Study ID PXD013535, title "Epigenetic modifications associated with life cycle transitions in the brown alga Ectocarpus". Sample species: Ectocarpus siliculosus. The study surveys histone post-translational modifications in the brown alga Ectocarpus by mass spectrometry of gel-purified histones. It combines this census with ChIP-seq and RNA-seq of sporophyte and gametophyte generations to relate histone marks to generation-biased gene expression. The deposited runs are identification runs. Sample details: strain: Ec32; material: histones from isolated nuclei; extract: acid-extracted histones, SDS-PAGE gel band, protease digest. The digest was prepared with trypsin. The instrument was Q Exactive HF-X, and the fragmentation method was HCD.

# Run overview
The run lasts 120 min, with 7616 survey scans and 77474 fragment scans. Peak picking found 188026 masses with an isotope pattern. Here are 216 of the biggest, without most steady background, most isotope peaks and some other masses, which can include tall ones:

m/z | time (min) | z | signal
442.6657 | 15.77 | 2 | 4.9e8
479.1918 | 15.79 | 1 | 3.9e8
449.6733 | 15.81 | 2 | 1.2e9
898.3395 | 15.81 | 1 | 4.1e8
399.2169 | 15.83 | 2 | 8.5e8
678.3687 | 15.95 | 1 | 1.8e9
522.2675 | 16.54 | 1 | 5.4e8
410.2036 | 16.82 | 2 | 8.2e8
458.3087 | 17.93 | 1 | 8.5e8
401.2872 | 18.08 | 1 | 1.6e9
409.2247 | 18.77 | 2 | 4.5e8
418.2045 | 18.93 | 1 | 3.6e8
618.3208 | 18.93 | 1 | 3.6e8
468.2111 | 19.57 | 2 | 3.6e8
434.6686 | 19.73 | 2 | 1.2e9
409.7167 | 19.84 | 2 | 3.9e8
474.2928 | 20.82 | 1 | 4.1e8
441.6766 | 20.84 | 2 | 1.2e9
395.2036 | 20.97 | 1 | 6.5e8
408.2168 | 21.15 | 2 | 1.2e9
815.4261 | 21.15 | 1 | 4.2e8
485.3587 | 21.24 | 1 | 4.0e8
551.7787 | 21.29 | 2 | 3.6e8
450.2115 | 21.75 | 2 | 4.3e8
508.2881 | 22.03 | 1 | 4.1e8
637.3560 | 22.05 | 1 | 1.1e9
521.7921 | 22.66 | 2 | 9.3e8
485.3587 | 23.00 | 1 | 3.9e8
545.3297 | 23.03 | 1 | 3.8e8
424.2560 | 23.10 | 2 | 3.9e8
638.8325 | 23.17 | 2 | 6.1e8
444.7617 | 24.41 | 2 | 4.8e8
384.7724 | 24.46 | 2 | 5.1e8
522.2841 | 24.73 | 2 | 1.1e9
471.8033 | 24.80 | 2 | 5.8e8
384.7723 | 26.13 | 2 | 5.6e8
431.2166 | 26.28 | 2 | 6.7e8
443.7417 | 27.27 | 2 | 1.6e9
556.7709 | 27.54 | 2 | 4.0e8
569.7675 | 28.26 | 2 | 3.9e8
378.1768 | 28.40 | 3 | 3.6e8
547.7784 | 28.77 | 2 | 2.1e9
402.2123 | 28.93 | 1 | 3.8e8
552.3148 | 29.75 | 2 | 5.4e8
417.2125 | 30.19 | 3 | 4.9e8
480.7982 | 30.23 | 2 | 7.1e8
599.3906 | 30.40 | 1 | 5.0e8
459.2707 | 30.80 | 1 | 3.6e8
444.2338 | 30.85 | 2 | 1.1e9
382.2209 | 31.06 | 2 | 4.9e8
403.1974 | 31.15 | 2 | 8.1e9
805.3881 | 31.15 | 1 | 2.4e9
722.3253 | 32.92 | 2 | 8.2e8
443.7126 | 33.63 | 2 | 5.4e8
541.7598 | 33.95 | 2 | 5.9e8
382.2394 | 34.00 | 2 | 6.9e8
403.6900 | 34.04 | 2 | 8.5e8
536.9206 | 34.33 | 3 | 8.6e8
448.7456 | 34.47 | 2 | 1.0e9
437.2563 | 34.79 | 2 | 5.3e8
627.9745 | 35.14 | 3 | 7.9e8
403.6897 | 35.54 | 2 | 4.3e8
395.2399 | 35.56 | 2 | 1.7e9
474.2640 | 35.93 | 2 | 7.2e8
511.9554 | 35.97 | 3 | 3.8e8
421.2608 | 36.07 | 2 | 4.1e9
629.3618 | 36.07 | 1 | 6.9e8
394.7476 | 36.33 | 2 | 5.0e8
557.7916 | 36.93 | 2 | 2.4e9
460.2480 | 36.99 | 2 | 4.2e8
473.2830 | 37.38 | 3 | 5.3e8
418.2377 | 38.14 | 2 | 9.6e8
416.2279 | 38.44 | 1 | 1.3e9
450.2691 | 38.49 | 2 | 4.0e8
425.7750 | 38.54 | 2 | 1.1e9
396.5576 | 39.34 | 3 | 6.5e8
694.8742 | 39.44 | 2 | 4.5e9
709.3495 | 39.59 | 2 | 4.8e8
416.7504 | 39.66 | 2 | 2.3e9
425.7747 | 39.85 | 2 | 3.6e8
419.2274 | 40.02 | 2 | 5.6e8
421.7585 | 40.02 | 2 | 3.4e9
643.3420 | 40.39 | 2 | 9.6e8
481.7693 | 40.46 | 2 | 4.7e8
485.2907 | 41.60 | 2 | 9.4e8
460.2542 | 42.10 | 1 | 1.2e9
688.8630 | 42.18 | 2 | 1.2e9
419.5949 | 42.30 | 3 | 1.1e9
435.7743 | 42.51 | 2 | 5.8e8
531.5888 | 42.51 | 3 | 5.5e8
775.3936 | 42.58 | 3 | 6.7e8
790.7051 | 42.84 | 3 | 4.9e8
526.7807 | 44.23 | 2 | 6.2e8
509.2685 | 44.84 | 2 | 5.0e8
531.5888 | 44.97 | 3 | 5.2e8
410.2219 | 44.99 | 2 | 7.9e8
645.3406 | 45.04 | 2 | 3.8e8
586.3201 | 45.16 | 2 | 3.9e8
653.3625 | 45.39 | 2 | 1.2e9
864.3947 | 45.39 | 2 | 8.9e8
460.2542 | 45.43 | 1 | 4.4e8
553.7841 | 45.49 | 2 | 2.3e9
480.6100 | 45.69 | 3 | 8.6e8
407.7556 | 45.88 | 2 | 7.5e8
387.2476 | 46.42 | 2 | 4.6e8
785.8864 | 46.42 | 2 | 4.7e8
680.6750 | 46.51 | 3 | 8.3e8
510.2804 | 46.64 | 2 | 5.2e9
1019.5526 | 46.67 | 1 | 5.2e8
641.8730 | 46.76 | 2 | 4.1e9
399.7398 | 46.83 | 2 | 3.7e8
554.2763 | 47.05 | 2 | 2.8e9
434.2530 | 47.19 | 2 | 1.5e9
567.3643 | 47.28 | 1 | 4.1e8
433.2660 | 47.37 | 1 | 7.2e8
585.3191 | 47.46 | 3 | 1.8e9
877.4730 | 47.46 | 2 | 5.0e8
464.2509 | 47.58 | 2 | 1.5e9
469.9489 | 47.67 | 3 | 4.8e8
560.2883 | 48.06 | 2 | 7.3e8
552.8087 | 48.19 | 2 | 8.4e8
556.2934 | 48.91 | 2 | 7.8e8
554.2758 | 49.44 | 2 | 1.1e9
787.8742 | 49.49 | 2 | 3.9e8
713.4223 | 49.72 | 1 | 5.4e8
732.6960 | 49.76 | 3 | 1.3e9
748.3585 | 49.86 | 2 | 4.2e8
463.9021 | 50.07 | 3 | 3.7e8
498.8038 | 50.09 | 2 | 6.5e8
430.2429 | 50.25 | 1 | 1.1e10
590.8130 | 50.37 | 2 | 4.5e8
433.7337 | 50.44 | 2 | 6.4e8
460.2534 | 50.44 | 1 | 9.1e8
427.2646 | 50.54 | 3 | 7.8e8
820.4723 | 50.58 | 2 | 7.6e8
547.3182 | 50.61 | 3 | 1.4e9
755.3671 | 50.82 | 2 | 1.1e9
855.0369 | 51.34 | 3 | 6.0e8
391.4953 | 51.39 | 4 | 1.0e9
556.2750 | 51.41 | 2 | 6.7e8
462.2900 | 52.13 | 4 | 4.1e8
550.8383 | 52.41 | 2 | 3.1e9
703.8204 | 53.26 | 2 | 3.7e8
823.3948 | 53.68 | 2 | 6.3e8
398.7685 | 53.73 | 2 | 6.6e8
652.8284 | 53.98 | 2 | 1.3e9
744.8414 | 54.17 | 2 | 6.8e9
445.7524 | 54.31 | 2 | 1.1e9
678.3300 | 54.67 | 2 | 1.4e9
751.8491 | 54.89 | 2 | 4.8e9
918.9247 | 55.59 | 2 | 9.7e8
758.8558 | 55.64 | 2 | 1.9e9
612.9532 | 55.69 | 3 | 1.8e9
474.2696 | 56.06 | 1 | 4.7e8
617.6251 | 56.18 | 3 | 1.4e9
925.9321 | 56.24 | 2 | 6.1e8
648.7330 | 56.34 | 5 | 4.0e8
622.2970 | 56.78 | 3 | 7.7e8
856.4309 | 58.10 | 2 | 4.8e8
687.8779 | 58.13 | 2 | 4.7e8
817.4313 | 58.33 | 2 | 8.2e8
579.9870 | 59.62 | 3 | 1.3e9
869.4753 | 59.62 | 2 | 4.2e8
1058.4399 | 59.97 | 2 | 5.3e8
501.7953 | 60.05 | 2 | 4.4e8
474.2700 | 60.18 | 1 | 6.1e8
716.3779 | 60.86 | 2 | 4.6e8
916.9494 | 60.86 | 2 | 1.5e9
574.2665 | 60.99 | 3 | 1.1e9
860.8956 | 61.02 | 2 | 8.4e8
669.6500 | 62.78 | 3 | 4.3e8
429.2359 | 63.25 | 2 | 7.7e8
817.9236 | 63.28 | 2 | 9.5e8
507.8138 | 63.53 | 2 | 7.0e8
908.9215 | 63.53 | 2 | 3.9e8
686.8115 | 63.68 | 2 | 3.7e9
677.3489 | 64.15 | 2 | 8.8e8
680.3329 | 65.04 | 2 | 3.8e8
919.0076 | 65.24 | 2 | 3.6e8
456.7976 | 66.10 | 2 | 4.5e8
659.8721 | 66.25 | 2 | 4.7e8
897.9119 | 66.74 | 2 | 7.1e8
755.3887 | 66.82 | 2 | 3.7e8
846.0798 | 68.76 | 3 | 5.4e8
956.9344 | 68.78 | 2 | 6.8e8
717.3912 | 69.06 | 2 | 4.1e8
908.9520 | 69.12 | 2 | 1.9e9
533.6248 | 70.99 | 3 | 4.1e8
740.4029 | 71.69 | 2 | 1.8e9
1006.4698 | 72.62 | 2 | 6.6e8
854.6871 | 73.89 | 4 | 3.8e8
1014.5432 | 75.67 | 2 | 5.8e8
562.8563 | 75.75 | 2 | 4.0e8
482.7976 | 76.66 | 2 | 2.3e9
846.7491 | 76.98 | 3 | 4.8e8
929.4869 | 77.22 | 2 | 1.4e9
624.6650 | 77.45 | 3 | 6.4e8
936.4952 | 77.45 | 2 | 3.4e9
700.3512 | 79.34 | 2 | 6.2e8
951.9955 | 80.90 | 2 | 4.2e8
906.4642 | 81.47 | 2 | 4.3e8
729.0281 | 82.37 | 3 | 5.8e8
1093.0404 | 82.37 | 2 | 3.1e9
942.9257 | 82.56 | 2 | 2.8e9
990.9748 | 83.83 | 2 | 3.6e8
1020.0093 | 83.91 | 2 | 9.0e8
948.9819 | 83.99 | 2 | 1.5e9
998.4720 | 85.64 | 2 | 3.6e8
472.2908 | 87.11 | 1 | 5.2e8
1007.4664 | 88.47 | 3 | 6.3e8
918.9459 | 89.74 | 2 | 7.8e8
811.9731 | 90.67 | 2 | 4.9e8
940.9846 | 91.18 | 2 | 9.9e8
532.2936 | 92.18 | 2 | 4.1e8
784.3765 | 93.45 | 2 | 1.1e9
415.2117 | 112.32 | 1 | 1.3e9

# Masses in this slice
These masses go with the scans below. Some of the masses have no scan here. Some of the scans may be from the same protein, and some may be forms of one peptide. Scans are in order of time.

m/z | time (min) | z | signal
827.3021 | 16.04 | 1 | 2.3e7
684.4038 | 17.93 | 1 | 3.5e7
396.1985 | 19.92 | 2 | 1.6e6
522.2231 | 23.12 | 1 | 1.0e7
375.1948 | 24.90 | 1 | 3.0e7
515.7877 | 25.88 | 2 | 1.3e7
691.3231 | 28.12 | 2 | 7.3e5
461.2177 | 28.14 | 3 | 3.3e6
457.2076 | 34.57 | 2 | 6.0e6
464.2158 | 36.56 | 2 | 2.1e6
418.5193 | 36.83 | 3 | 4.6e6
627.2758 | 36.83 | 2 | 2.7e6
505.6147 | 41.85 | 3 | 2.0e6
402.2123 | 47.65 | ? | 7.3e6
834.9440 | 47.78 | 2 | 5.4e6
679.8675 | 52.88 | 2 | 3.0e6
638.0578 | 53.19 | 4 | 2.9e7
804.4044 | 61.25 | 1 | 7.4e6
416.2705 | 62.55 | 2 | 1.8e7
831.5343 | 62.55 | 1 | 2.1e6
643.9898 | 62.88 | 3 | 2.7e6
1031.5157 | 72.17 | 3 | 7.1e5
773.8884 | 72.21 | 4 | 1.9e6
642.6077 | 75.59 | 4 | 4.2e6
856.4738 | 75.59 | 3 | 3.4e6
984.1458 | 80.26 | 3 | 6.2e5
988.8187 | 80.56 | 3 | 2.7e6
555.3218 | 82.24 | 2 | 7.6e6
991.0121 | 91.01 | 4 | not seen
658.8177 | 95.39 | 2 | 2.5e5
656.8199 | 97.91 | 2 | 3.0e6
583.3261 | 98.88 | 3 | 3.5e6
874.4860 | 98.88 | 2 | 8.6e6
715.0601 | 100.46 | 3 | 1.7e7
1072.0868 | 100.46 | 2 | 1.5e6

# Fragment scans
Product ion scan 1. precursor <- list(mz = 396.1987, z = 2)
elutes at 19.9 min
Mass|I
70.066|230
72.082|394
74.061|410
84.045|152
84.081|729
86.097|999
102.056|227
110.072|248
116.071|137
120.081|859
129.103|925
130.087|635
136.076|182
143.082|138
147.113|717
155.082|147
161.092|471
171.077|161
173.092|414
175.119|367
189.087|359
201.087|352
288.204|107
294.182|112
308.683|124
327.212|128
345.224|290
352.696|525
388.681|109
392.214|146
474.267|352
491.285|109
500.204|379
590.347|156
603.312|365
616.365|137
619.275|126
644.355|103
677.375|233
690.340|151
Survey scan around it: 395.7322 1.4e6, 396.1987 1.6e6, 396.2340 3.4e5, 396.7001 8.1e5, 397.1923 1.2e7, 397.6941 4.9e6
Peptide matches: {"TSEEGIR": "95%"}
From: Cation-transporting P-type ATPase N-terminal domain-containing protein (Esi_0054_0026, D7G3Y5)
Ions assigned: 175.119 = y1+, 288.204 = y2+, 345.224 = y3+, 474.267 = y4+, 603.312 = y5+, 690.340 = y6+, 189.087 = b2+, 327.212 = y3-H2O+, 171.077 = b2-H2O+, 74.061 = a1+, 161.092 = a2+, 84.045 = immonium E-H2O, 86.097 = immonium L/I, 102.056 = immonium E

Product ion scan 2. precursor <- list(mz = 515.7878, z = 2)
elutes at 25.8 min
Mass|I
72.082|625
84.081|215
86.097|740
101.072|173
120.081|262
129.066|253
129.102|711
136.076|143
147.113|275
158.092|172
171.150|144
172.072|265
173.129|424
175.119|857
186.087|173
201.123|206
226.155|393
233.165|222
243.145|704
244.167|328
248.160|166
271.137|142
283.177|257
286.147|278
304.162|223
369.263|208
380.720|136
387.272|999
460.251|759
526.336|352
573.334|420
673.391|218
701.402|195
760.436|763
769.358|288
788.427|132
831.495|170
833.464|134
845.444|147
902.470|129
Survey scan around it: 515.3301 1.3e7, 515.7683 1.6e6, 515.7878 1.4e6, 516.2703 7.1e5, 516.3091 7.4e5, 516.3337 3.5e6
Peptide matches: {"GGGVSFGPKPK": "99%"}
From: Large ribosomal subunit protein uL4c (rpl4, D1J751)
Ions assigned: 147.113 = y1+, 244.167 = y2+, 526.336 = y5+, 760.436 = y7+, 380.720 = y7++, 172.072 = b3+, 271.137 = b4+, 129.102 = y1-H2O+, 226.155 = y2-H2O+, 243.145 = a4+, 283.177 = GPK internal, 72.082 = immonium V, 84.081 = immonium K-NH3, 120.081 = immonium F
Probable co-eluting peptide: AGGGSQLGVER (2+), giving 129.066 = b2+, 175.119 = y1+, 186.087 = b3+, 304.162 = y2+, 460.251 = y4+, 573.334 = y5+, 788.427 = y7+, 845.444 = y8+, 902.470 = y9+

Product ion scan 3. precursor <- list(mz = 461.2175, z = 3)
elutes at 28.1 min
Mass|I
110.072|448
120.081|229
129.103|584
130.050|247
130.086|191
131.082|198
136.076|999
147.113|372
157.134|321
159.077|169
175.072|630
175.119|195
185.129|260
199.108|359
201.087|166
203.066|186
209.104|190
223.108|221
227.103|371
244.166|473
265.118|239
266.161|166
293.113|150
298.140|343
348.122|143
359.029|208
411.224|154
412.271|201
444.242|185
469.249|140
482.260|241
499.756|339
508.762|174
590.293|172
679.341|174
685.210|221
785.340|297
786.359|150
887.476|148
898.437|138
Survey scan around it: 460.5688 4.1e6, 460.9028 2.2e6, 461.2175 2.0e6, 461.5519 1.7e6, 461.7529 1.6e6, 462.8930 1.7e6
Peptide matches: {"DSYENDFVHKK": "99%"}
From: 38 kDa ribosome-associated protein (38, D8LDG3)
Ions assigned: 147.113 = y1+, 412.271 = y3+, 887.476 = y7+, 444.242 = y7++, 508.762 = y8++, 590.293 = y9++, 203.066 = b2+, 129.103 = y1-H2O+, 130.086 = y1-NH3+, 499.756 = y8-H2O++, 348.122 = b3-H2O+, 175.072 = a2+, 265.118 = YE-CO internal, 266.161 = HK internal, 293.113 = YE internal, 110.072 = immonium H, 120.081 = immonium F, 136.076 = immonium Y

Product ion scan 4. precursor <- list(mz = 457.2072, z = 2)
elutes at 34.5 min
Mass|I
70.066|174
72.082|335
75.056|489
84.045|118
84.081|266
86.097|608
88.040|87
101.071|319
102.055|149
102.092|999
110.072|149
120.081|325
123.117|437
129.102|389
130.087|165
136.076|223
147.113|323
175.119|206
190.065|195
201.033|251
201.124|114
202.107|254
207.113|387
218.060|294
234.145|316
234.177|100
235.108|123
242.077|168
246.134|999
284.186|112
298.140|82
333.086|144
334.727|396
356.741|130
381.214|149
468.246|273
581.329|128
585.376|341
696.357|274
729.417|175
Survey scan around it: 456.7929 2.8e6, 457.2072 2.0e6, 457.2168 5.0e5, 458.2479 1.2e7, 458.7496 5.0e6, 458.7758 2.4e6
Peptide matches: {"GC[Carbamidomethyl]DISFSK": "98%"}
From: Large ribosomal subunit protein uL4c (rpl4, D1J751)
Ions assigned: 147.113 = y1+, 234.145 = y2+, 381.214 = y3+, 468.246 = y4+, 581.329 = y5+, 696.357 = y6+, 218.060 = b2+, 333.086 = b3+, 129.102 = y1-H2O+, 130.087 = y1-NH3+, 190.065 = a2+, 84.081 = immonium K-NH3, 86.097 = immonium L/I, 88.040 = immonium D, 120.081 = immonium F

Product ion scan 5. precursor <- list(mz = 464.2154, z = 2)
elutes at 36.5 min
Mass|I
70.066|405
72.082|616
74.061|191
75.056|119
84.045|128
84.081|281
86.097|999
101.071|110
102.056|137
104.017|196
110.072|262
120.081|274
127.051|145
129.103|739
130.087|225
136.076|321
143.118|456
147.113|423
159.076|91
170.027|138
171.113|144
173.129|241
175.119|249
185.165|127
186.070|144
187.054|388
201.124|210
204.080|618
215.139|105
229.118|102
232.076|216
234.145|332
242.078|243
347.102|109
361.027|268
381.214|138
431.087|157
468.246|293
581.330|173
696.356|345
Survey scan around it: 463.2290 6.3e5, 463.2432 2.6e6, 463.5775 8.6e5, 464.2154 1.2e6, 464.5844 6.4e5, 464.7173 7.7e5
Peptide matches: {"GC[Propionamide]DISFSK": "35%", "GC[Propionamide]DLSFSK": "35%", "something unlisted": "30%"}
From: Large ribosomal subunit protein uL4c (rpl4, D1J751), if the peptide is right
Ions assigned for the leading candidate: 147.113 = y1+, 234.145 = y2+, 381.214 = y3+, 468.246 = y4+, 581.330 = y5+, 696.356 = y6+, 232.076 = b2+, 347.102 = b3+, 129.103 = y1-H2O+, 130.087 = y1-NH3+, 204.080 = a2+, 84.081 = immonium K-NH3, 86.097 = immonium L/I, 120.081 = immonium F

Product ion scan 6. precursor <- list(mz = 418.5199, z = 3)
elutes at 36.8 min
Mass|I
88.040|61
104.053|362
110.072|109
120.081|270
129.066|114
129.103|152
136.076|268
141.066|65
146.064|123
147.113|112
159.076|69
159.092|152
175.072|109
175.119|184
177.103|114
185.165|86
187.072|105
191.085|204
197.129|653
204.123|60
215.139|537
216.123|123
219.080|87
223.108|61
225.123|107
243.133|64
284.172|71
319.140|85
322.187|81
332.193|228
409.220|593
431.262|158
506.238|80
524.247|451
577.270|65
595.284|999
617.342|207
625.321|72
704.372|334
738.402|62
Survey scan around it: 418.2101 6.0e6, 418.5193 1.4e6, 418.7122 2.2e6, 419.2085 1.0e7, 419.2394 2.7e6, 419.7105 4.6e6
Peptide matches: {"DSYENDFVHK": "60%", "something unlisted": "40%"}
From: 38 kDa ribosome-associated protein (38, D8LDG3), if the peptide is right
Ions assigned: 147.113 = y1+, 284.172 = y2+, 129.103 = y1-H2O+, 88.040 = a1+, 175.072 = a2+, 110.072 = immonium H, 120.081 = immonium F, 136.076 = immonium Y
Probable co-eluting peptide: MSWVGGAK (2+), giving 219.080 = b2+, 332.193 = y4+, 431.262 = y5+, 617.342 = y6+, 704.372 = y7+

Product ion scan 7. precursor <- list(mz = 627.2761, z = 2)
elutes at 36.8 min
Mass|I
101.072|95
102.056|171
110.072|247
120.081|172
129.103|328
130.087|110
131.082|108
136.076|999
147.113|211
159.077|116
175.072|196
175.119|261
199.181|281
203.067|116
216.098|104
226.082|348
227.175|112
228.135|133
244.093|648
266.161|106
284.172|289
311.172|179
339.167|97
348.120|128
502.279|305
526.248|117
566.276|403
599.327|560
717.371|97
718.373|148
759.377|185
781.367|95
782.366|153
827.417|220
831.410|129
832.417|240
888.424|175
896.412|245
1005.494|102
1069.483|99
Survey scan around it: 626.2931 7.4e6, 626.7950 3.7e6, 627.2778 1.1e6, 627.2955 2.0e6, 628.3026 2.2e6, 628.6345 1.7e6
Against scan 3, the neutral mass is about 128.09 Da lighter. The peaks in common include that scan's b2+ and y1+. Shifted by that mass, divided by the ion's charge: scan 3's y3+ to 284.172 (y2+ here), y7+ to 759.377 (y6+ here), y9++ to 526.248 (y8++ here).
Peptide matches: {"DSYENDFVHK": "99%"}
From: 38 kDa ribosome-associated protein (38, D8LDG3)
Ions assigned: 147.113 = y1+, 284.172 = y2+, 759.377 = y6+, 888.424 = y7+, 526.248 = y8++, 203.067 = b2+, 129.103 = y1-H2O+, 130.087 = y1-NH3+, 266.161 = y2-H2O+, 348.120 = b3-H2O+, 175.072 = a2+, 102.056 = immonium E, 110.072 = immonium H, 120.081 = immonium F, 136.076 = immonium Y

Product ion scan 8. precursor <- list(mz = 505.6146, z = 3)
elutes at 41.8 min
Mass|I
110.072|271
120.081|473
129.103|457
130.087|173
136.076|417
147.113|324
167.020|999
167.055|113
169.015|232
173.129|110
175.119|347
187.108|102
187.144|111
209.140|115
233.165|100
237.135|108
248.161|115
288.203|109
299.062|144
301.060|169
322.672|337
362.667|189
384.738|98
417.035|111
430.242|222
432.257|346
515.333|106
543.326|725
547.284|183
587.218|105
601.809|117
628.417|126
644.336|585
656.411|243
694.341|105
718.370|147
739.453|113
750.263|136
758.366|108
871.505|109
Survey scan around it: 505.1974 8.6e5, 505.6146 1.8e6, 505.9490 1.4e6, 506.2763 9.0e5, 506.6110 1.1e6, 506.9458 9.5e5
Peptide matches: {"RSSVLITNPDGSLR": "99%"}
From: Cation-transporting P-type ATPase N-terminal domain-containing protein (Esi_0054_0026, D7G3Y5)
Ions assigned: 175.119 = y1+, 288.203 = y2+, 432.257 = y4+, 547.284 = y5+, 644.336 = y6+, 322.672 = y6++, 430.242 = b4+, 543.326 = b5+, 656.411 = b6+, 871.505 = b8+, 739.453 = b7-H2O+, 515.333 = a5+, 628.417 = a6+

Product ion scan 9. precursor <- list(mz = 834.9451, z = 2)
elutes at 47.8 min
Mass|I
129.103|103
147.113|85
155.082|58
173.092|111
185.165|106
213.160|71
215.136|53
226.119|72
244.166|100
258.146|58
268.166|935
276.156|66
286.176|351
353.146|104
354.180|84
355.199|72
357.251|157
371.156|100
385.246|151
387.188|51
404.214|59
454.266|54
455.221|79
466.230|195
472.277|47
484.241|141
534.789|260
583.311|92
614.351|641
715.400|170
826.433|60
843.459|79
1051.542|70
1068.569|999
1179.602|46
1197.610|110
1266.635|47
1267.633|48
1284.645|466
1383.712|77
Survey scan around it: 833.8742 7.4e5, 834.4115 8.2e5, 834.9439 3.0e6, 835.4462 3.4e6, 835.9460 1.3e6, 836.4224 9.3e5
Peptide matches: {"ATLVSEPQQTPLQEK": "99%"}
From: Cation-transporting P-type ATPase N-terminal domain-containing protein (Esi_0054_0026, D7G3Y5)
Ions assigned: 147.113 = y1+, 276.156 = y2+, 404.214 = y3+, 614.351 = y5+, 715.400 = y6+, 843.459 = y7+, 1068.569 = y9+, 534.789 = y9++, 1197.610 = y10+, 1284.645 = y11+, 1383.712 = y12+, 173.092 = b2+, 286.176 = b3+, 385.246 = b4+, 472.277 = b5+, 826.433 = b8+, 129.103 = y1-H2O+, 258.146 = y2-H2O+, 387.188 = y3-NH3+, 1051.542 = y9-NH3+, 1179.602 = y10-H2O+, 1266.635 = y11-H2O+, 155.082 = b2-H2O+, 268.166 = b3-H2O+, 454.266 = b5-H2O+, 583.311 = b6-H2O+, 357.251 = a4+, 185.165 = LV-CO internal, 213.160 = LV internal, 226.119 = PQ internal, 354.180 = PQQ internal, 1267.633 = y11-H2O+ M+1

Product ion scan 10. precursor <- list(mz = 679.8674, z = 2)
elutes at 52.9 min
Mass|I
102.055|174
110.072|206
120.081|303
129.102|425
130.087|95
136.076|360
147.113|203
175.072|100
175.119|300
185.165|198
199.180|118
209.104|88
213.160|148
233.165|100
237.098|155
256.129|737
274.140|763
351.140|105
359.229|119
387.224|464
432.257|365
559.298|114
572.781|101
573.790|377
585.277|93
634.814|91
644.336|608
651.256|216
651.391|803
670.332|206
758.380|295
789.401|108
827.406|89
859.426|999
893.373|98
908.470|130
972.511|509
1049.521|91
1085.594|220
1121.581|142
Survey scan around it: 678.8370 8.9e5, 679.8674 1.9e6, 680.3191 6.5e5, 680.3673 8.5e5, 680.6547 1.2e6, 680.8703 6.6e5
Relative to scan 8, the neutral mass is about 156.10 Da lighter. Shared peaks include scan 8's y1+, y4+ and y6+. Shifted by that mass: scan 8's b4+ to 274.140 (b3+ here), b5+ to 387.224 (b4+ here).
Peptide matches: {"SSVLITNPDGSLR": "99%"}
From: Cation-transporting P-type ATPase N-terminal domain-containing protein (Esi_0054_0026, D7G3Y5)
Ions assigned: 175.119 = y1+, 432.257 = y4+, 644.336 = y6+, 758.380 = y7+, 859.426 = y8+, 972.511 = y9+, 1085.594 = y10+, 175.072 = b2+, 274.140 = b3+, 387.224 = b4+, 256.129 = b3-H2O+, 359.229 = a4+, 185.165 = VL-CO internal, 213.160 = VL internal

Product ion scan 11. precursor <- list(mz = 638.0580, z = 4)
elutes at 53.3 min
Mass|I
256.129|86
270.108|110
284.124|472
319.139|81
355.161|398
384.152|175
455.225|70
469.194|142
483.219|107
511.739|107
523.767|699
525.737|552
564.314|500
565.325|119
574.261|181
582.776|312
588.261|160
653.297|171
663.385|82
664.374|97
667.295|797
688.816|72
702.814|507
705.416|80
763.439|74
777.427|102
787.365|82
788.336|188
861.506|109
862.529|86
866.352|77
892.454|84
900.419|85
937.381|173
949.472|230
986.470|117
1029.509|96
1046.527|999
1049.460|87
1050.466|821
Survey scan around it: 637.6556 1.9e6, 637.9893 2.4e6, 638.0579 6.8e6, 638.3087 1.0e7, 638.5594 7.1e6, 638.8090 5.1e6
Peptide matches: unidentified

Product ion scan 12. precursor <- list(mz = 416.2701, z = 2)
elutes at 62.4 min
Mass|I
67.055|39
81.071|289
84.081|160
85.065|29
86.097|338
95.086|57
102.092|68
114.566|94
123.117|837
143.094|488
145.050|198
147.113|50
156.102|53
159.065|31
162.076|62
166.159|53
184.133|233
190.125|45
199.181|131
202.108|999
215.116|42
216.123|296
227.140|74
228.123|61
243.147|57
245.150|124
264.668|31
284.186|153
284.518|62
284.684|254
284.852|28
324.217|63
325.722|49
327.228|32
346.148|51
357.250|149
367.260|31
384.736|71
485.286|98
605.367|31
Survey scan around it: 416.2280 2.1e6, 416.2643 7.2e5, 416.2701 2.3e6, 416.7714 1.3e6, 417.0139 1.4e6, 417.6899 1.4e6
Peptide matches: {"ILTFPLK": "90%"}
From: Large ribosomal subunit protein uL4c (rpl4, D1J751)
Ions assigned: 147.113 = y1+, 357.250 = y3+, 605.367 = y5+, 199.181 = a2+, 84.081 = immonium K-NH3, 86.097 = immonium L/I

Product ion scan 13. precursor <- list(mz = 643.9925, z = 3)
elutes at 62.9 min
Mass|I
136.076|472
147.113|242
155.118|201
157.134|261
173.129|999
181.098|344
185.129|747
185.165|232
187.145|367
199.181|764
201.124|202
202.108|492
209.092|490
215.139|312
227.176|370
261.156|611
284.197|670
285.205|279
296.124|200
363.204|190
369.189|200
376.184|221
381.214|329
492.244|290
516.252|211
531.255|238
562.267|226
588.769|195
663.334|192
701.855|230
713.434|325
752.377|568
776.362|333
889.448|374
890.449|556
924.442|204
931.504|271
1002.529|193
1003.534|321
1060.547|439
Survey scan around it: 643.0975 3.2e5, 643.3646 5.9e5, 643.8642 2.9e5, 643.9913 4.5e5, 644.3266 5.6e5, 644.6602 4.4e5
Peptide matches: {"EPSITIIDHNFSSIDNK": "99%"}
From: Large ribosomal subunit protein uL4c (rpl4, D1J751)
Ions assigned: 147.113 = y1+, 261.156 = y2+, 376.184 = y3+, 663.334 = y6+, 924.442 = y8+, 531.255 = y9++, 588.769 = y10++, 701.855 = y12++, 752.377 = y13++, 209.092 = b2-H2O+, 296.124 = b3-H2O+

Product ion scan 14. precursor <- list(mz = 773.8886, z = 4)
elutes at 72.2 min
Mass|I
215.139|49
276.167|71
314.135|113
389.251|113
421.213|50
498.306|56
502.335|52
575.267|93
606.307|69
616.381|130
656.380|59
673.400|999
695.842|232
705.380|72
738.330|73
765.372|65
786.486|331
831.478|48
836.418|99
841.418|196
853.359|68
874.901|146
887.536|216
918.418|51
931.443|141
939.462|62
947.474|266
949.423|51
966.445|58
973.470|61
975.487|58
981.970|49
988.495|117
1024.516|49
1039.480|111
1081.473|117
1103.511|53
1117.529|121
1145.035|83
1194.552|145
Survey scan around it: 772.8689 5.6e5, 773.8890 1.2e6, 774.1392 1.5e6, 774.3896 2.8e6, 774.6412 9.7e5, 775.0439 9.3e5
Peptide matches: {"KAAGGLNNDFEC[Propionamide]DDKVLTDQTIGNLLTR": "70%", "something unlisted": "30%"}
From: 38 kDa ribosome-associated protein (38, D8LDG3), if the peptide is right
Ions assigned: 276.167 = y2+, 389.251 = y3+, 502.335 = y4+, 616.381 = y5+, 673.400 = y6+, 786.486 = y7+, 887.536 = y8+, 498.306 = b6+, 841.418 = b9+, 421.213 = b9++, 988.495 = b10+, 1117.529 = b11+, 874.901 = b16++, 931.443 = b17++, 981.970 = b18++, 1039.480 = b19++, 1103.511 = b20++, 656.380 = y6-NH3+, 1145.035 = b21-H2O++, 215.139 = LT internal

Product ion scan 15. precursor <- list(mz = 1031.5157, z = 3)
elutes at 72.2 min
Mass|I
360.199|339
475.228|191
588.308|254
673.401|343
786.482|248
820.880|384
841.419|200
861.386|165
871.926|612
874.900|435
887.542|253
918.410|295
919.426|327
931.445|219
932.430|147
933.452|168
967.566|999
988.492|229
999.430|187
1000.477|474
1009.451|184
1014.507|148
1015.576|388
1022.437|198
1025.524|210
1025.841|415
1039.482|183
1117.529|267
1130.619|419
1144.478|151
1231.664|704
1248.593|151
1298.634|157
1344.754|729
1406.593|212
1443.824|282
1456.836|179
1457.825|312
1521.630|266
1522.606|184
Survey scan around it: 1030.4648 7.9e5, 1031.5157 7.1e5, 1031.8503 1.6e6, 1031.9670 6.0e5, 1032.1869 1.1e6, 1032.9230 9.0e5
Peptide matches: {"KAAGGLNNDFEC[Propionamide]DDKVLTDQTIGNLLTR": "40%", "something unlisted": "60%"}
From: 38 kDa ribosome-associated protein (38, D8LDG3), if the peptide is right
Ions assigned: 673.401 = y6+, 786.482 = y7+, 887.542 = y8+, 1130.619 = y10+, 1231.664 = y11+, 1344.754 = y12+, 1443.824 = y13+, 841.419 = b9+, 988.492 = b10+, 1117.529 = b11+, 1406.593 = b13+, 1521.630 = b14+, 874.900 = b16++, 931.445 = b17++, 1039.482 = b19++, 1025.524 = prec-H2O+++, 1025.841 = prec-NH3+++

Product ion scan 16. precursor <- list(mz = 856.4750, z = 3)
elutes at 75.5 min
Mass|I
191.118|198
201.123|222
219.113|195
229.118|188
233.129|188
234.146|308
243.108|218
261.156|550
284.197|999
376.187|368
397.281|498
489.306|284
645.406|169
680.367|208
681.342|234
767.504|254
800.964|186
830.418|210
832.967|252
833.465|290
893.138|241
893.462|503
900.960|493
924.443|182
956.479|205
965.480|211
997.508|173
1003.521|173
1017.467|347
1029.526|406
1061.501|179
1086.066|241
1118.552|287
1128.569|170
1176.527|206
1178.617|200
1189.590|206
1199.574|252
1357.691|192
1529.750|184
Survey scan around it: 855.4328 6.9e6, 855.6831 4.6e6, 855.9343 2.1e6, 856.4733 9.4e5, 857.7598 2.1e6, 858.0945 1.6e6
Peptide matches: {"GLIILKEPSITIIDHNFSSIDNK": "90%"}
From: Large ribosomal subunit protein uL4c (rpl4, D1J751)
Ions assigned: 261.156 = y2+, 924.443 = y8+, 1061.501 = y9+, 1176.527 = y10+, 900.960 = y16++, 965.480 = y17++, 1029.526 = y18++, 1086.066 = y19++, 284.197 = b3+, 397.281 = b4+, 767.504 = b7+, 956.479 = y17-H2O++, 201.123 = SI internal, 229.118 = ID internal

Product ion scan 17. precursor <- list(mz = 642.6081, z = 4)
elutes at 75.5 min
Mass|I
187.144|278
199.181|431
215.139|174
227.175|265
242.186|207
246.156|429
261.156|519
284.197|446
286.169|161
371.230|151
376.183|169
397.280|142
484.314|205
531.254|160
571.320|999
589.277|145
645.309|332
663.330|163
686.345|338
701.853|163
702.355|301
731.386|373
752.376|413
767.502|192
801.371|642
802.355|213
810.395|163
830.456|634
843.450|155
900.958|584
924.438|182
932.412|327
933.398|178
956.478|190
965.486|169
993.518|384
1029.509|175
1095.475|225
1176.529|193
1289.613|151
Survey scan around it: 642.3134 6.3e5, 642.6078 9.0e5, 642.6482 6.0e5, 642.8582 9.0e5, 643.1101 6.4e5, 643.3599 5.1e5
Same neutral mass as scan 16, in a different charge state and at about the same time. The peaks in common include scan 16's b3+, b4+, b7+, y2+, y8+, y10+, y16++ and y17++.
Peptide matches: {"GLIILKEPSITIIDHNFSSIDNK": "99%"}
From: Large ribosomal subunit protein uL4c (rpl4, D1J751)
Ions assigned: 261.156 = y2+, 376.183 = y3+, 663.330 = y6+, 810.395 = y7+, 924.438 = y8+, 531.254 = y9++, 1176.529 = y10+, 1289.613 = y11+, 645.309 = y11++, 701.853 = y12++, 752.376 = y13++, 900.958 = y16++, 965.486 = y17++, 284.197 = b3+, 397.280 = b4+, 767.502 = b7+, 956.478 = y17-H2O++, 371.230 = LKE internal, 484.314 = ILKE internal

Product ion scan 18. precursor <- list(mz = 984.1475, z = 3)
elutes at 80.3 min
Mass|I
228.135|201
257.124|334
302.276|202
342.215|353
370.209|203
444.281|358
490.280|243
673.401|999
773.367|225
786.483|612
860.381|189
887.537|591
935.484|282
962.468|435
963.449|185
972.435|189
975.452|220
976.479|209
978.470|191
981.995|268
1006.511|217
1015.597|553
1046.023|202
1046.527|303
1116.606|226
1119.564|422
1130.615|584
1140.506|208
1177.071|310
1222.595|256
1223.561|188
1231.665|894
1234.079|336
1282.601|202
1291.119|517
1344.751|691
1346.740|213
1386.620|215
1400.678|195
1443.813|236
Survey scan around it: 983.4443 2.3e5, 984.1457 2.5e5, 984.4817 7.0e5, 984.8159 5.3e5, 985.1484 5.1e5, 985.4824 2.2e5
Peptide matches: {"AAGGLNNDFEC[Carbamidomethyl]DDKVLTDQTIGNLLTR": "99%"}
From: 38 kDa ribosome-associated protein (38, D8LDG3)
Ions assigned: 673.401 = y6+, 786.483 = y7+, 887.537 = y8+, 1015.597 = y9+, 1130.615 = y10+, 1231.665 = y11+, 1344.751 = y12+, 1443.813 = y13+, 1046.023 = y18++, 1119.564 = y19++, 1177.071 = y20++, 1234.079 = y21++, 1291.119 = y22++, 257.124 = b4+, 370.209 = b5+, 860.381 = b9+, 1282.601 = y22-NH3++, 342.215 = a5+, 978.470 = prec-NH3+++, 228.135 = LN internal, 1046.527 = y18++ M+1

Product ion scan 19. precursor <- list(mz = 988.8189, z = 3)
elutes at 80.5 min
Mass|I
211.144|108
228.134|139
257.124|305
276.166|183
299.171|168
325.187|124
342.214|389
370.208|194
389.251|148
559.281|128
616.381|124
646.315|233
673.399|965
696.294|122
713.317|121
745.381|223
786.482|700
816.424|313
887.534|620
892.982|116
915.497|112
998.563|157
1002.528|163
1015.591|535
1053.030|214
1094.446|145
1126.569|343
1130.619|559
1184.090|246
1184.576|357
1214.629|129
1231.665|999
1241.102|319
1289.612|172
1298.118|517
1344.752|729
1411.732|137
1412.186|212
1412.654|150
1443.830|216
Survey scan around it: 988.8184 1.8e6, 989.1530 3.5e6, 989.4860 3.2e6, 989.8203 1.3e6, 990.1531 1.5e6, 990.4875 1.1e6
Peptide matches: {"AAGGLNNDFEC[Carbamidomethyl]DDK[Methyl]VLTDQTIGNLLTR": "30%", "AAGGLNNDFEC[Carbamidomethyl]D[Methyl]DKVLTDQTIGNLLTR": "20%", "AAGGLNNDFEC[Carbamidomethyl]DD[Methyl]KVLTDQTIGNLLTR": "20%", "AAGGLNNDFE[Methyl]C[Carbamidomethyl]DDKVLTDQTIGNLLTR": "15%"}
From: 38 kDa ribosome-associated protein (38, D8LDG3)
Ions assigned for the leading candidate: 276.166 = y2+, 389.251 = y3+, 616.381 = y5+, 673.399 = y6+, 786.482 = y7+, 887.534 = y8+, 1015.591 = y9+, 1130.619 = y10+, 1231.665 = y11+, 1344.752 = y12+, 1443.830 = y13+, 1053.030 = y18++, 1126.569 = y19++, 1184.090 = y20++, 1241.102 = y21++, 1298.118 = y22++, 257.124 = b4+, 370.208 = b5+, 713.317 = b8+, 998.563 = y9-NH3+, 1214.629 = y11-NH3+, 1289.612 = y22-NH3++, 696.294 = b8-NH3+, 342.214 = a5+, 228.134 = LN internal, 299.171 = AGGL internal

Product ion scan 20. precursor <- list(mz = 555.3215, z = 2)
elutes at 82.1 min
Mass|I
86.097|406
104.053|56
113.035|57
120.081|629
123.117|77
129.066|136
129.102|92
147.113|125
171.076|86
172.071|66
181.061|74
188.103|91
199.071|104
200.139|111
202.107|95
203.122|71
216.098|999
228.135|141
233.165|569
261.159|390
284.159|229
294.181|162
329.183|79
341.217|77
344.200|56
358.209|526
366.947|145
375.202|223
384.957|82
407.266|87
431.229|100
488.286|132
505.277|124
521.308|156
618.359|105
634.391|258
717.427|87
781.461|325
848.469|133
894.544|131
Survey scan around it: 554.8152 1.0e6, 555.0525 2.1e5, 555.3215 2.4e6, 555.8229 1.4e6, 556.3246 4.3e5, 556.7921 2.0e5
Peptide matches: {"TNIFINLFK": "99%"}
From: Large ribosomal subunit protein uL4c (rpl4, D1J751)
Ions assigned: 147.113 = y1+, 294.181 = y2+, 407.266 = y3+, 521.308 = y4+, 261.159 = y4++, 634.391 = y5+, 781.461 = y6+, 894.544 = y7+, 216.098 = b2+, 329.183 = b3+, 129.102 = y1-H2O+, 199.071 = b2-NH3+, 188.103 = a2+, 200.139 = NI-CO internal, 228.135 = NI internal, 341.217 = INL internal, 375.202 = NIF internal, 488.286 = NIFI internal, 86.097 = immonium L/I, 120.081 = immonium F

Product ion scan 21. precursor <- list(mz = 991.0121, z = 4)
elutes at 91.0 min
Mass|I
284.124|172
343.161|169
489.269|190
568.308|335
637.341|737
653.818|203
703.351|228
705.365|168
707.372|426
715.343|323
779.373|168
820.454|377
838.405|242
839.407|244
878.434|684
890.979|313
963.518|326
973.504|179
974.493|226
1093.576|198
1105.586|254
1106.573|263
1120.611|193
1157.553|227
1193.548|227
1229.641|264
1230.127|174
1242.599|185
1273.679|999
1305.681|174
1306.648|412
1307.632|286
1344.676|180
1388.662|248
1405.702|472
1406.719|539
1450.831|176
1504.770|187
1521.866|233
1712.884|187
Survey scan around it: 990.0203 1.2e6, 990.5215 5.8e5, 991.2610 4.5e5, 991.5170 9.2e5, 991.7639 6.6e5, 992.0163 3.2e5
Peptide matches: {"DGTSQLVHPEELVVGDVVVM[Oxidation]KPGDGIPADGLLFAGEGVK": "90%"}
From: Cation-transporting P-type ATPase N-terminal domain-containing protein (Esi_0054_0026, D7G3Y5)
Ions assigned: 489.269 = y5+, 707.372 = y7+, 820.454 = y8+, 1105.586 = y11+, 1273.679 = y13+, 637.341 = y13++, 1712.884 = y18+, 1093.576 = y22++, 1120.611 = y33+++, 838.405 = b8+, 1193.548 = b11+, 1306.648 = b12+, 653.818 = b12++, 1405.702 = b13+, 703.351 = b13++, 1504.770 = b14+, 1344.676 = b26++, 1388.662 = b13-NH3+, 284.124 = PAD internal, 343.161 = GDGI internal, 839.407 = b8+ M+1

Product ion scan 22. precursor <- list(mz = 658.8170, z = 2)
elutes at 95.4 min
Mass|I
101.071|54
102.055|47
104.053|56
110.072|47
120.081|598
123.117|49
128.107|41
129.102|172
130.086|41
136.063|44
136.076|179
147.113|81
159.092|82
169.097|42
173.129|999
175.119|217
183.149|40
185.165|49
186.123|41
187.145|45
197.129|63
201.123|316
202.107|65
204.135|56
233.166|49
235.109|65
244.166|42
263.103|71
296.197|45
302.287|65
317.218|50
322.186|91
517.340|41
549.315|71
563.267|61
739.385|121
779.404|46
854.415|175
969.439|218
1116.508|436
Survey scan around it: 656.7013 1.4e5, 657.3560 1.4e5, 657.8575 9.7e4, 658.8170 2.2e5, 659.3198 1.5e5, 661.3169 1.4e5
Peptide matches: {"SIFDDW[Trp->Kynurenin]NIFR": "90%"}
From: Cation-transporting P-type ATPase N-terminal domain-containing protein (Esi_0054_0026, D7G3Y5)
Ions assigned: 175.119 = y1+, 322.186 = y2+, 549.315 = y4+, 739.385 = y5+, 854.415 = y6+, 969.439 = y7+, 1116.508 = y8+, 201.123 = b2+, 173.129 = a2+, 235.109 = FD-CO internal, 263.103 = FD internal, 120.081 = immonium F, 159.092 = immonium W

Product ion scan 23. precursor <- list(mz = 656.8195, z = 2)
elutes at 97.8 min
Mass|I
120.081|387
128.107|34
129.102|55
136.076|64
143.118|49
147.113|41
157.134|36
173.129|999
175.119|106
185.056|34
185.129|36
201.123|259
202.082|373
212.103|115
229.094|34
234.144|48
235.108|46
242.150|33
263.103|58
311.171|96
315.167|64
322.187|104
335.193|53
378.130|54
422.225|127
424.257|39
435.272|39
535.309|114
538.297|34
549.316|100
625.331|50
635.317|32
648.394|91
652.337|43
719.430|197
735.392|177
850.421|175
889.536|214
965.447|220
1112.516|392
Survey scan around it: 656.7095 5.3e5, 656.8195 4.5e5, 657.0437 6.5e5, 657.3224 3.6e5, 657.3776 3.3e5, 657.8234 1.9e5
Against scan 22, this peptide measures about 4.00 Da lighter. Shared peaks include scan 22's b2+, y1+, y2+ and y4+. Moved by the same mass: scan 22's y5+ to 735.392, y6+ to 850.421, y7+ to 965.447, y8+ to 1112.516.
Peptide matches: {"SIFDDWNIFR": "99%"}
From: Cation-transporting P-type ATPase N-terminal domain-containing protein (Esi_0054_0026, D7G3Y5)
Ions assigned: 175.119 = y1+, 322.187 = y2+, 435.272 = y3+, 549.316 = y4+, 735.392 = y5+, 850.421 = y6+, 965.447 = y7+, 1112.516 = y8+, 201.123 = b2+, 173.129 = a2+, 235.108 = FD-CO internal, 263.103 = FD internal, 378.130 = FDD internal, 120.081 = immonium F
Probable co-eluting peptide: SNLPNVLNNLGIAILSTSK (3+), giving 147.113 = y1+, 202.082 = b2+, 234.144 = y2+, 315.167 = b3+, 335.193 = y3+, 422.225 = y4+, 535.309 = y5+, 625.331 = b6+, 648.394 = y6+, 719.430 = y7+, 889.536 = y9+

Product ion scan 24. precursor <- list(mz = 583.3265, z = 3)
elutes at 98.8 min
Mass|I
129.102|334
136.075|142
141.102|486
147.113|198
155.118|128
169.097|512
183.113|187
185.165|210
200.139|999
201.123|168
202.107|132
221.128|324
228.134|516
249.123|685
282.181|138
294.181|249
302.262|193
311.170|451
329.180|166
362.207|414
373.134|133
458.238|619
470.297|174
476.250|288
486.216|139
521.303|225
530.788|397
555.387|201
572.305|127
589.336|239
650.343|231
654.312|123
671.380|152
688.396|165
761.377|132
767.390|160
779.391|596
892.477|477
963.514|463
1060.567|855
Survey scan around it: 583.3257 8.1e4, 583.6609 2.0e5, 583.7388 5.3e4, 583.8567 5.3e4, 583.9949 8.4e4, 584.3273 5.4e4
Peptide matches: {"NITFIVPAIEENLFK": "99%"}
From: Large ribosomal subunit protein uL4c (rpl4, D1J751)
Ions assigned: 147.113 = y1+, 294.181 = y2+, 521.303 = y4+, 650.343 = y5+, 779.391 = y6+, 892.477 = y7+, 963.514 = y8+, 1060.567 = y9+, 530.788 = y9++, 228.134 = b2+, 329.180 = b3+, 476.250 = b4+, 589.336 = b5+, 688.396 = b6+, 129.102 = y1-H2O+, 761.377 = y6-H2O+, 311.170 = b3-H2O+, 458.238 = b4-H2O+, 572.305 = b5-NH3+, 671.380 = b6-NH3+, 200.139 = a2+, 141.102 = PA-CO internal, 169.097 = PA internal, 221.128 = TF-CO internal, 249.123 = TF internal, 282.181 = PAI internal, 362.207 = ITF internal, 373.134 = EEN internal, 486.216 = IEEN internal, 654.312 = PAIEEN internal

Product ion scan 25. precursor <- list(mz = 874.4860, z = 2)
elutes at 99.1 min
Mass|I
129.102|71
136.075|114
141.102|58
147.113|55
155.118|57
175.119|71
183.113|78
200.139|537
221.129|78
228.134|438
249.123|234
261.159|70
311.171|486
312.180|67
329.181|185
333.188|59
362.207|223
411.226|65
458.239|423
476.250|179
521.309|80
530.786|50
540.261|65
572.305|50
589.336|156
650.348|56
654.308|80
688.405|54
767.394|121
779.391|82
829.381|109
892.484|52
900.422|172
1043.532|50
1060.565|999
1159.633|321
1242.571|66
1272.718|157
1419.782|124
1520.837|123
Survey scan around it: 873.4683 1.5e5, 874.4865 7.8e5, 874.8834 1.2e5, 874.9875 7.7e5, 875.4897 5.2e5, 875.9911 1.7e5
Same neutral mass as scan 24, at another charge and at about the same time. Recurring here: that scan's b6+, y1+, y4+, y5+, y6+, y7+, y9+ and y9++.
Peptide matches: {"NITFIVPAIEENLFK": "99%"}
From: Large ribosomal subunit protein uL4c (rpl4, D1J751)
Ions assigned: 147.113 = y1+, 521.309 = y4+, 650.348 = y5+, 779.391 = y6+, 892.484 = y7+, 1060.565 = y9+, 530.786 = y9++, 1159.633 = y10+, 1272.718 = y11+, 1419.782 = y12+, 1520.837 = y13+, 228.134 = b2+, 329.181 = b3+, 476.250 = b4+, 589.336 = b5+, 688.405 = b6+, 129.102 = y1-H2O+, 1043.532 = y9-NH3+, 311.171 = b3-H2O+, 458.239 = b4-H2O+, 572.305 = b5-NH3+, 200.139 = a2+, 221.129 = TF-CO internal, 249.123 = TF internal, 261.159 = FI internal, 362.207 = ITF internal, 411.226 = PAIE internal, 654.308 = PAIEEN internal

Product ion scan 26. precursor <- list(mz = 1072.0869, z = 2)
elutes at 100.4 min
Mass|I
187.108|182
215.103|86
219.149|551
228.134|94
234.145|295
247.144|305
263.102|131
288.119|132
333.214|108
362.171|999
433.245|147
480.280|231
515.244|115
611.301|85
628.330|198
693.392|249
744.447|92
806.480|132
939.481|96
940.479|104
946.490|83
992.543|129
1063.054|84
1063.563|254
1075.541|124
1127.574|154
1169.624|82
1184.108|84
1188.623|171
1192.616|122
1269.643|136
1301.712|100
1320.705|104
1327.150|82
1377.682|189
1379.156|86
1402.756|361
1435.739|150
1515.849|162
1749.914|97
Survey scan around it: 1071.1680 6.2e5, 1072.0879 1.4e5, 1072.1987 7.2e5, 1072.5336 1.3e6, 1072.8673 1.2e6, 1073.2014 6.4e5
Peptide matches: {"ADTLNLITLLESDHLFISK": "99%"}
From: Large ribosomal subunit protein uL4c (rpl4, D1J751)
Ions assigned: 234.145 = y2+, 744.447 = y6+, 946.490 = y8+, 1075.541 = y9+, 1188.623 = y10+, 1301.712 = y11+, 1402.756 = y12+, 1515.849 = y13+, 288.119 = b3+, 515.244 = b5+, 628.330 = b6+, 611.301 = b6-NH3+, 1063.563 = prec-NH3++
Probable co-eluting peptide: VFDVTDGNIEFEVNTVDKEAGEIGGVFVSK (3+), giving 247.144 = b2+, 333.214 = y3+, 362.171 = b3+, 480.280 = y4+, 693.392 = y7+, 806.480 = y8+, 992.543 = y10+, 1192.616 = y12+, 1435.739 = y14+

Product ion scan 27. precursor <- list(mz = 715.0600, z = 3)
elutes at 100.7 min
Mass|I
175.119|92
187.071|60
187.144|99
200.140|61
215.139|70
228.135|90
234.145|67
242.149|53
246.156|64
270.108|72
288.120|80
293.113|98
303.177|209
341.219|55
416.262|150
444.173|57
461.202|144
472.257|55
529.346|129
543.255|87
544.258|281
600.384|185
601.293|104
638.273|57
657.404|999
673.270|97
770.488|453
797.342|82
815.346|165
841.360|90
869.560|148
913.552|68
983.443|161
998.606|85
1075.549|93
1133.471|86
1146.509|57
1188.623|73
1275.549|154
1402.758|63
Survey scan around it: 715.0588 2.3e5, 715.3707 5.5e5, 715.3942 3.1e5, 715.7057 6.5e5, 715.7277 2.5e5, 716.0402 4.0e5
Same neutral mass as scan 26, at another charge and at about the same time. The peaks in common include scan 26's b3+, y2+, y9+, y10+ and y12+.
Peptide matches: {"ADTLNLITLLESDHLFISK": "90%"}
From: Large ribosomal subunit protein uL4c (rpl4, D1J751)
Ions assigned: 234.145 = y2+, 1075.549 = y9+, 1188.623 = y10+, 1402.758 = y12+, 187.071 = b2+, 288.120 = b3+, 270.108 = b3-H2O+

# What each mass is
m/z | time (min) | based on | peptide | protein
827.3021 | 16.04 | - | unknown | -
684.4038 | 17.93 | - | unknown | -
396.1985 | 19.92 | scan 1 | TSEEGIR | Cation-transporting P-type ATPase N-terminal domain-containing protein (D7G3Y5)
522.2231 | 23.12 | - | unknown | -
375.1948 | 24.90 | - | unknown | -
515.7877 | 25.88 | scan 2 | GGGVSFGPKPK | rpl4
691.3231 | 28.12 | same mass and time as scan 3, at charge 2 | DSYENDFVHKK | 38 kDa ribosome-associated protein (D8LDG3)
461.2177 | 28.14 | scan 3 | DSYENDFVHKK | 38 kDa ribosome-associated protein (D8LDG3)
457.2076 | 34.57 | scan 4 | GC[Carbamidomethyl]DISFSK | rpl4
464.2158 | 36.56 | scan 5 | GC[Propionamide]DISFSK (only a guess) | rpl4, if the peptide is right
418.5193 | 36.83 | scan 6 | DSYENDFVHK (uncertain) | 38 kDa ribosome-associated protein (D8LDG3), if the peptide is right
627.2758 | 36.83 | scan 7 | DSYENDFVHK | 38 kDa ribosome-associated protein (D8LDG3)
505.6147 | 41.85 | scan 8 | RSSVLITNPDGSLR | Cation-transporting P-type ATPase N-terminal domain-containing protein (D7G3Y5)
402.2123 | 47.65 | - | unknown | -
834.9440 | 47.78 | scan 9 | ATLVSEPQQTPLQEK | Cation-transporting P-type ATPase N-terminal domain-containing protein (D7G3Y5)
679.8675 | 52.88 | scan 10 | SSVLITNPDGSLR | Cation-transporting P-type ATPase N-terminal domain-containing protein (D7G3Y5)
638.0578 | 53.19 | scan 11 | unknown | -
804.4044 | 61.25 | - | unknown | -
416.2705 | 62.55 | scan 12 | ILTFPLK | rpl4
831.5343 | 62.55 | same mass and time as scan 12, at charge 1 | ILTFPLK | rpl4
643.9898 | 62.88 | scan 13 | EPSITIIDHNFSSIDNK | rpl4
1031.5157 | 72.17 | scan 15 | KAAGGLNNDFEC[Propionamide]DDKVLTDQTIGNLLTR (only a guess) | 38 kDa ribosome-associated protein (D8LDG3), if the peptide is right
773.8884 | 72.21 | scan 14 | KAAGGLNNDFEC[Propionamide]DDKVLTDQTIGNLLTR (uncertain) | 38 kDa ribosome-associated protein (D8LDG3), if the peptide is right
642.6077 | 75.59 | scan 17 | GLIILKEPSITIIDHNFSSIDNK | rpl4
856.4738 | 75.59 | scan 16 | GLIILKEPSITIIDHNFSSIDNK | rpl4
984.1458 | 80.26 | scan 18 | AAGGLNNDFEC[Carbamidomethyl]DDKVLTDQTIGNLLTR | 38 kDa ribosome-associated protein (D8LDG3)
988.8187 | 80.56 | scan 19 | AAGGLNNDFEC[Carbamidomethyl]DDK[Methyl]VLTDQTIGNLLTR (site uncertain) | 38 kDa ribosome-associated protein (D8LDG3)
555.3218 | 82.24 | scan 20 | TNIFINLFK | rpl4
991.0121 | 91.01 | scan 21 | DGTSQLVHPEELVVGDVVVM[Oxidation]KPGDGIPADGLLFAGEGVK | Cation-transporting P-type ATPase N-terminal domain-containing protein (D7G3Y5)
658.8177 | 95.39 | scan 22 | SIFDDW[Trp->Kynurenin]NIFR | Cation-transporting P-type ATPase N-terminal domain-containing protein (D7G3Y5)
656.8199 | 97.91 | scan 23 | SIFDDWNIFR | Cation-transporting P-type ATPase N-terminal domain-containing protein (D7G3Y5)
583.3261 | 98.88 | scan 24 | NITFIVPAIEENLFK | rpl4
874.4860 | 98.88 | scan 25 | NITFIVPAIEENLFK | rpl4
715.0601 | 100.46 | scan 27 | ADTLNLITLLESDHLFISK | rpl4
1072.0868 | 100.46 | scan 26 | ADTLNLITLLESDHLFISK | rpl4

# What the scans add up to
- Scans 1, 8, 9, 10, 21, 22 and 23: 6 peptides of Cation-transporting P-type ATPase N-terminal domain-containing protein (Esi_0054_0026, D7G3Y5). These scans cover residues 144-150, 156-194, 250-264, 475-488 and 941-950 of its 1041 residues.
- Scans 2, 4, 12, 13, 16, 17, 20, 24, 25, 26 and 27: 8 peptides of Large ribosomal subunit protein uL4c (rpl4, D1J751). These scans cover residues 22-28, 108-118, 135-189 and 202-220 of its 232 residues. Scan 5 may belong here too.
- Scans 3, 7, 18 and 19: 3 peptides of 38 kDa ribosome-associated protein (38, D8LDG3). These scans cover residues 346-383 of its 383 residues. Scans 6, 14 and 15 may belong here too.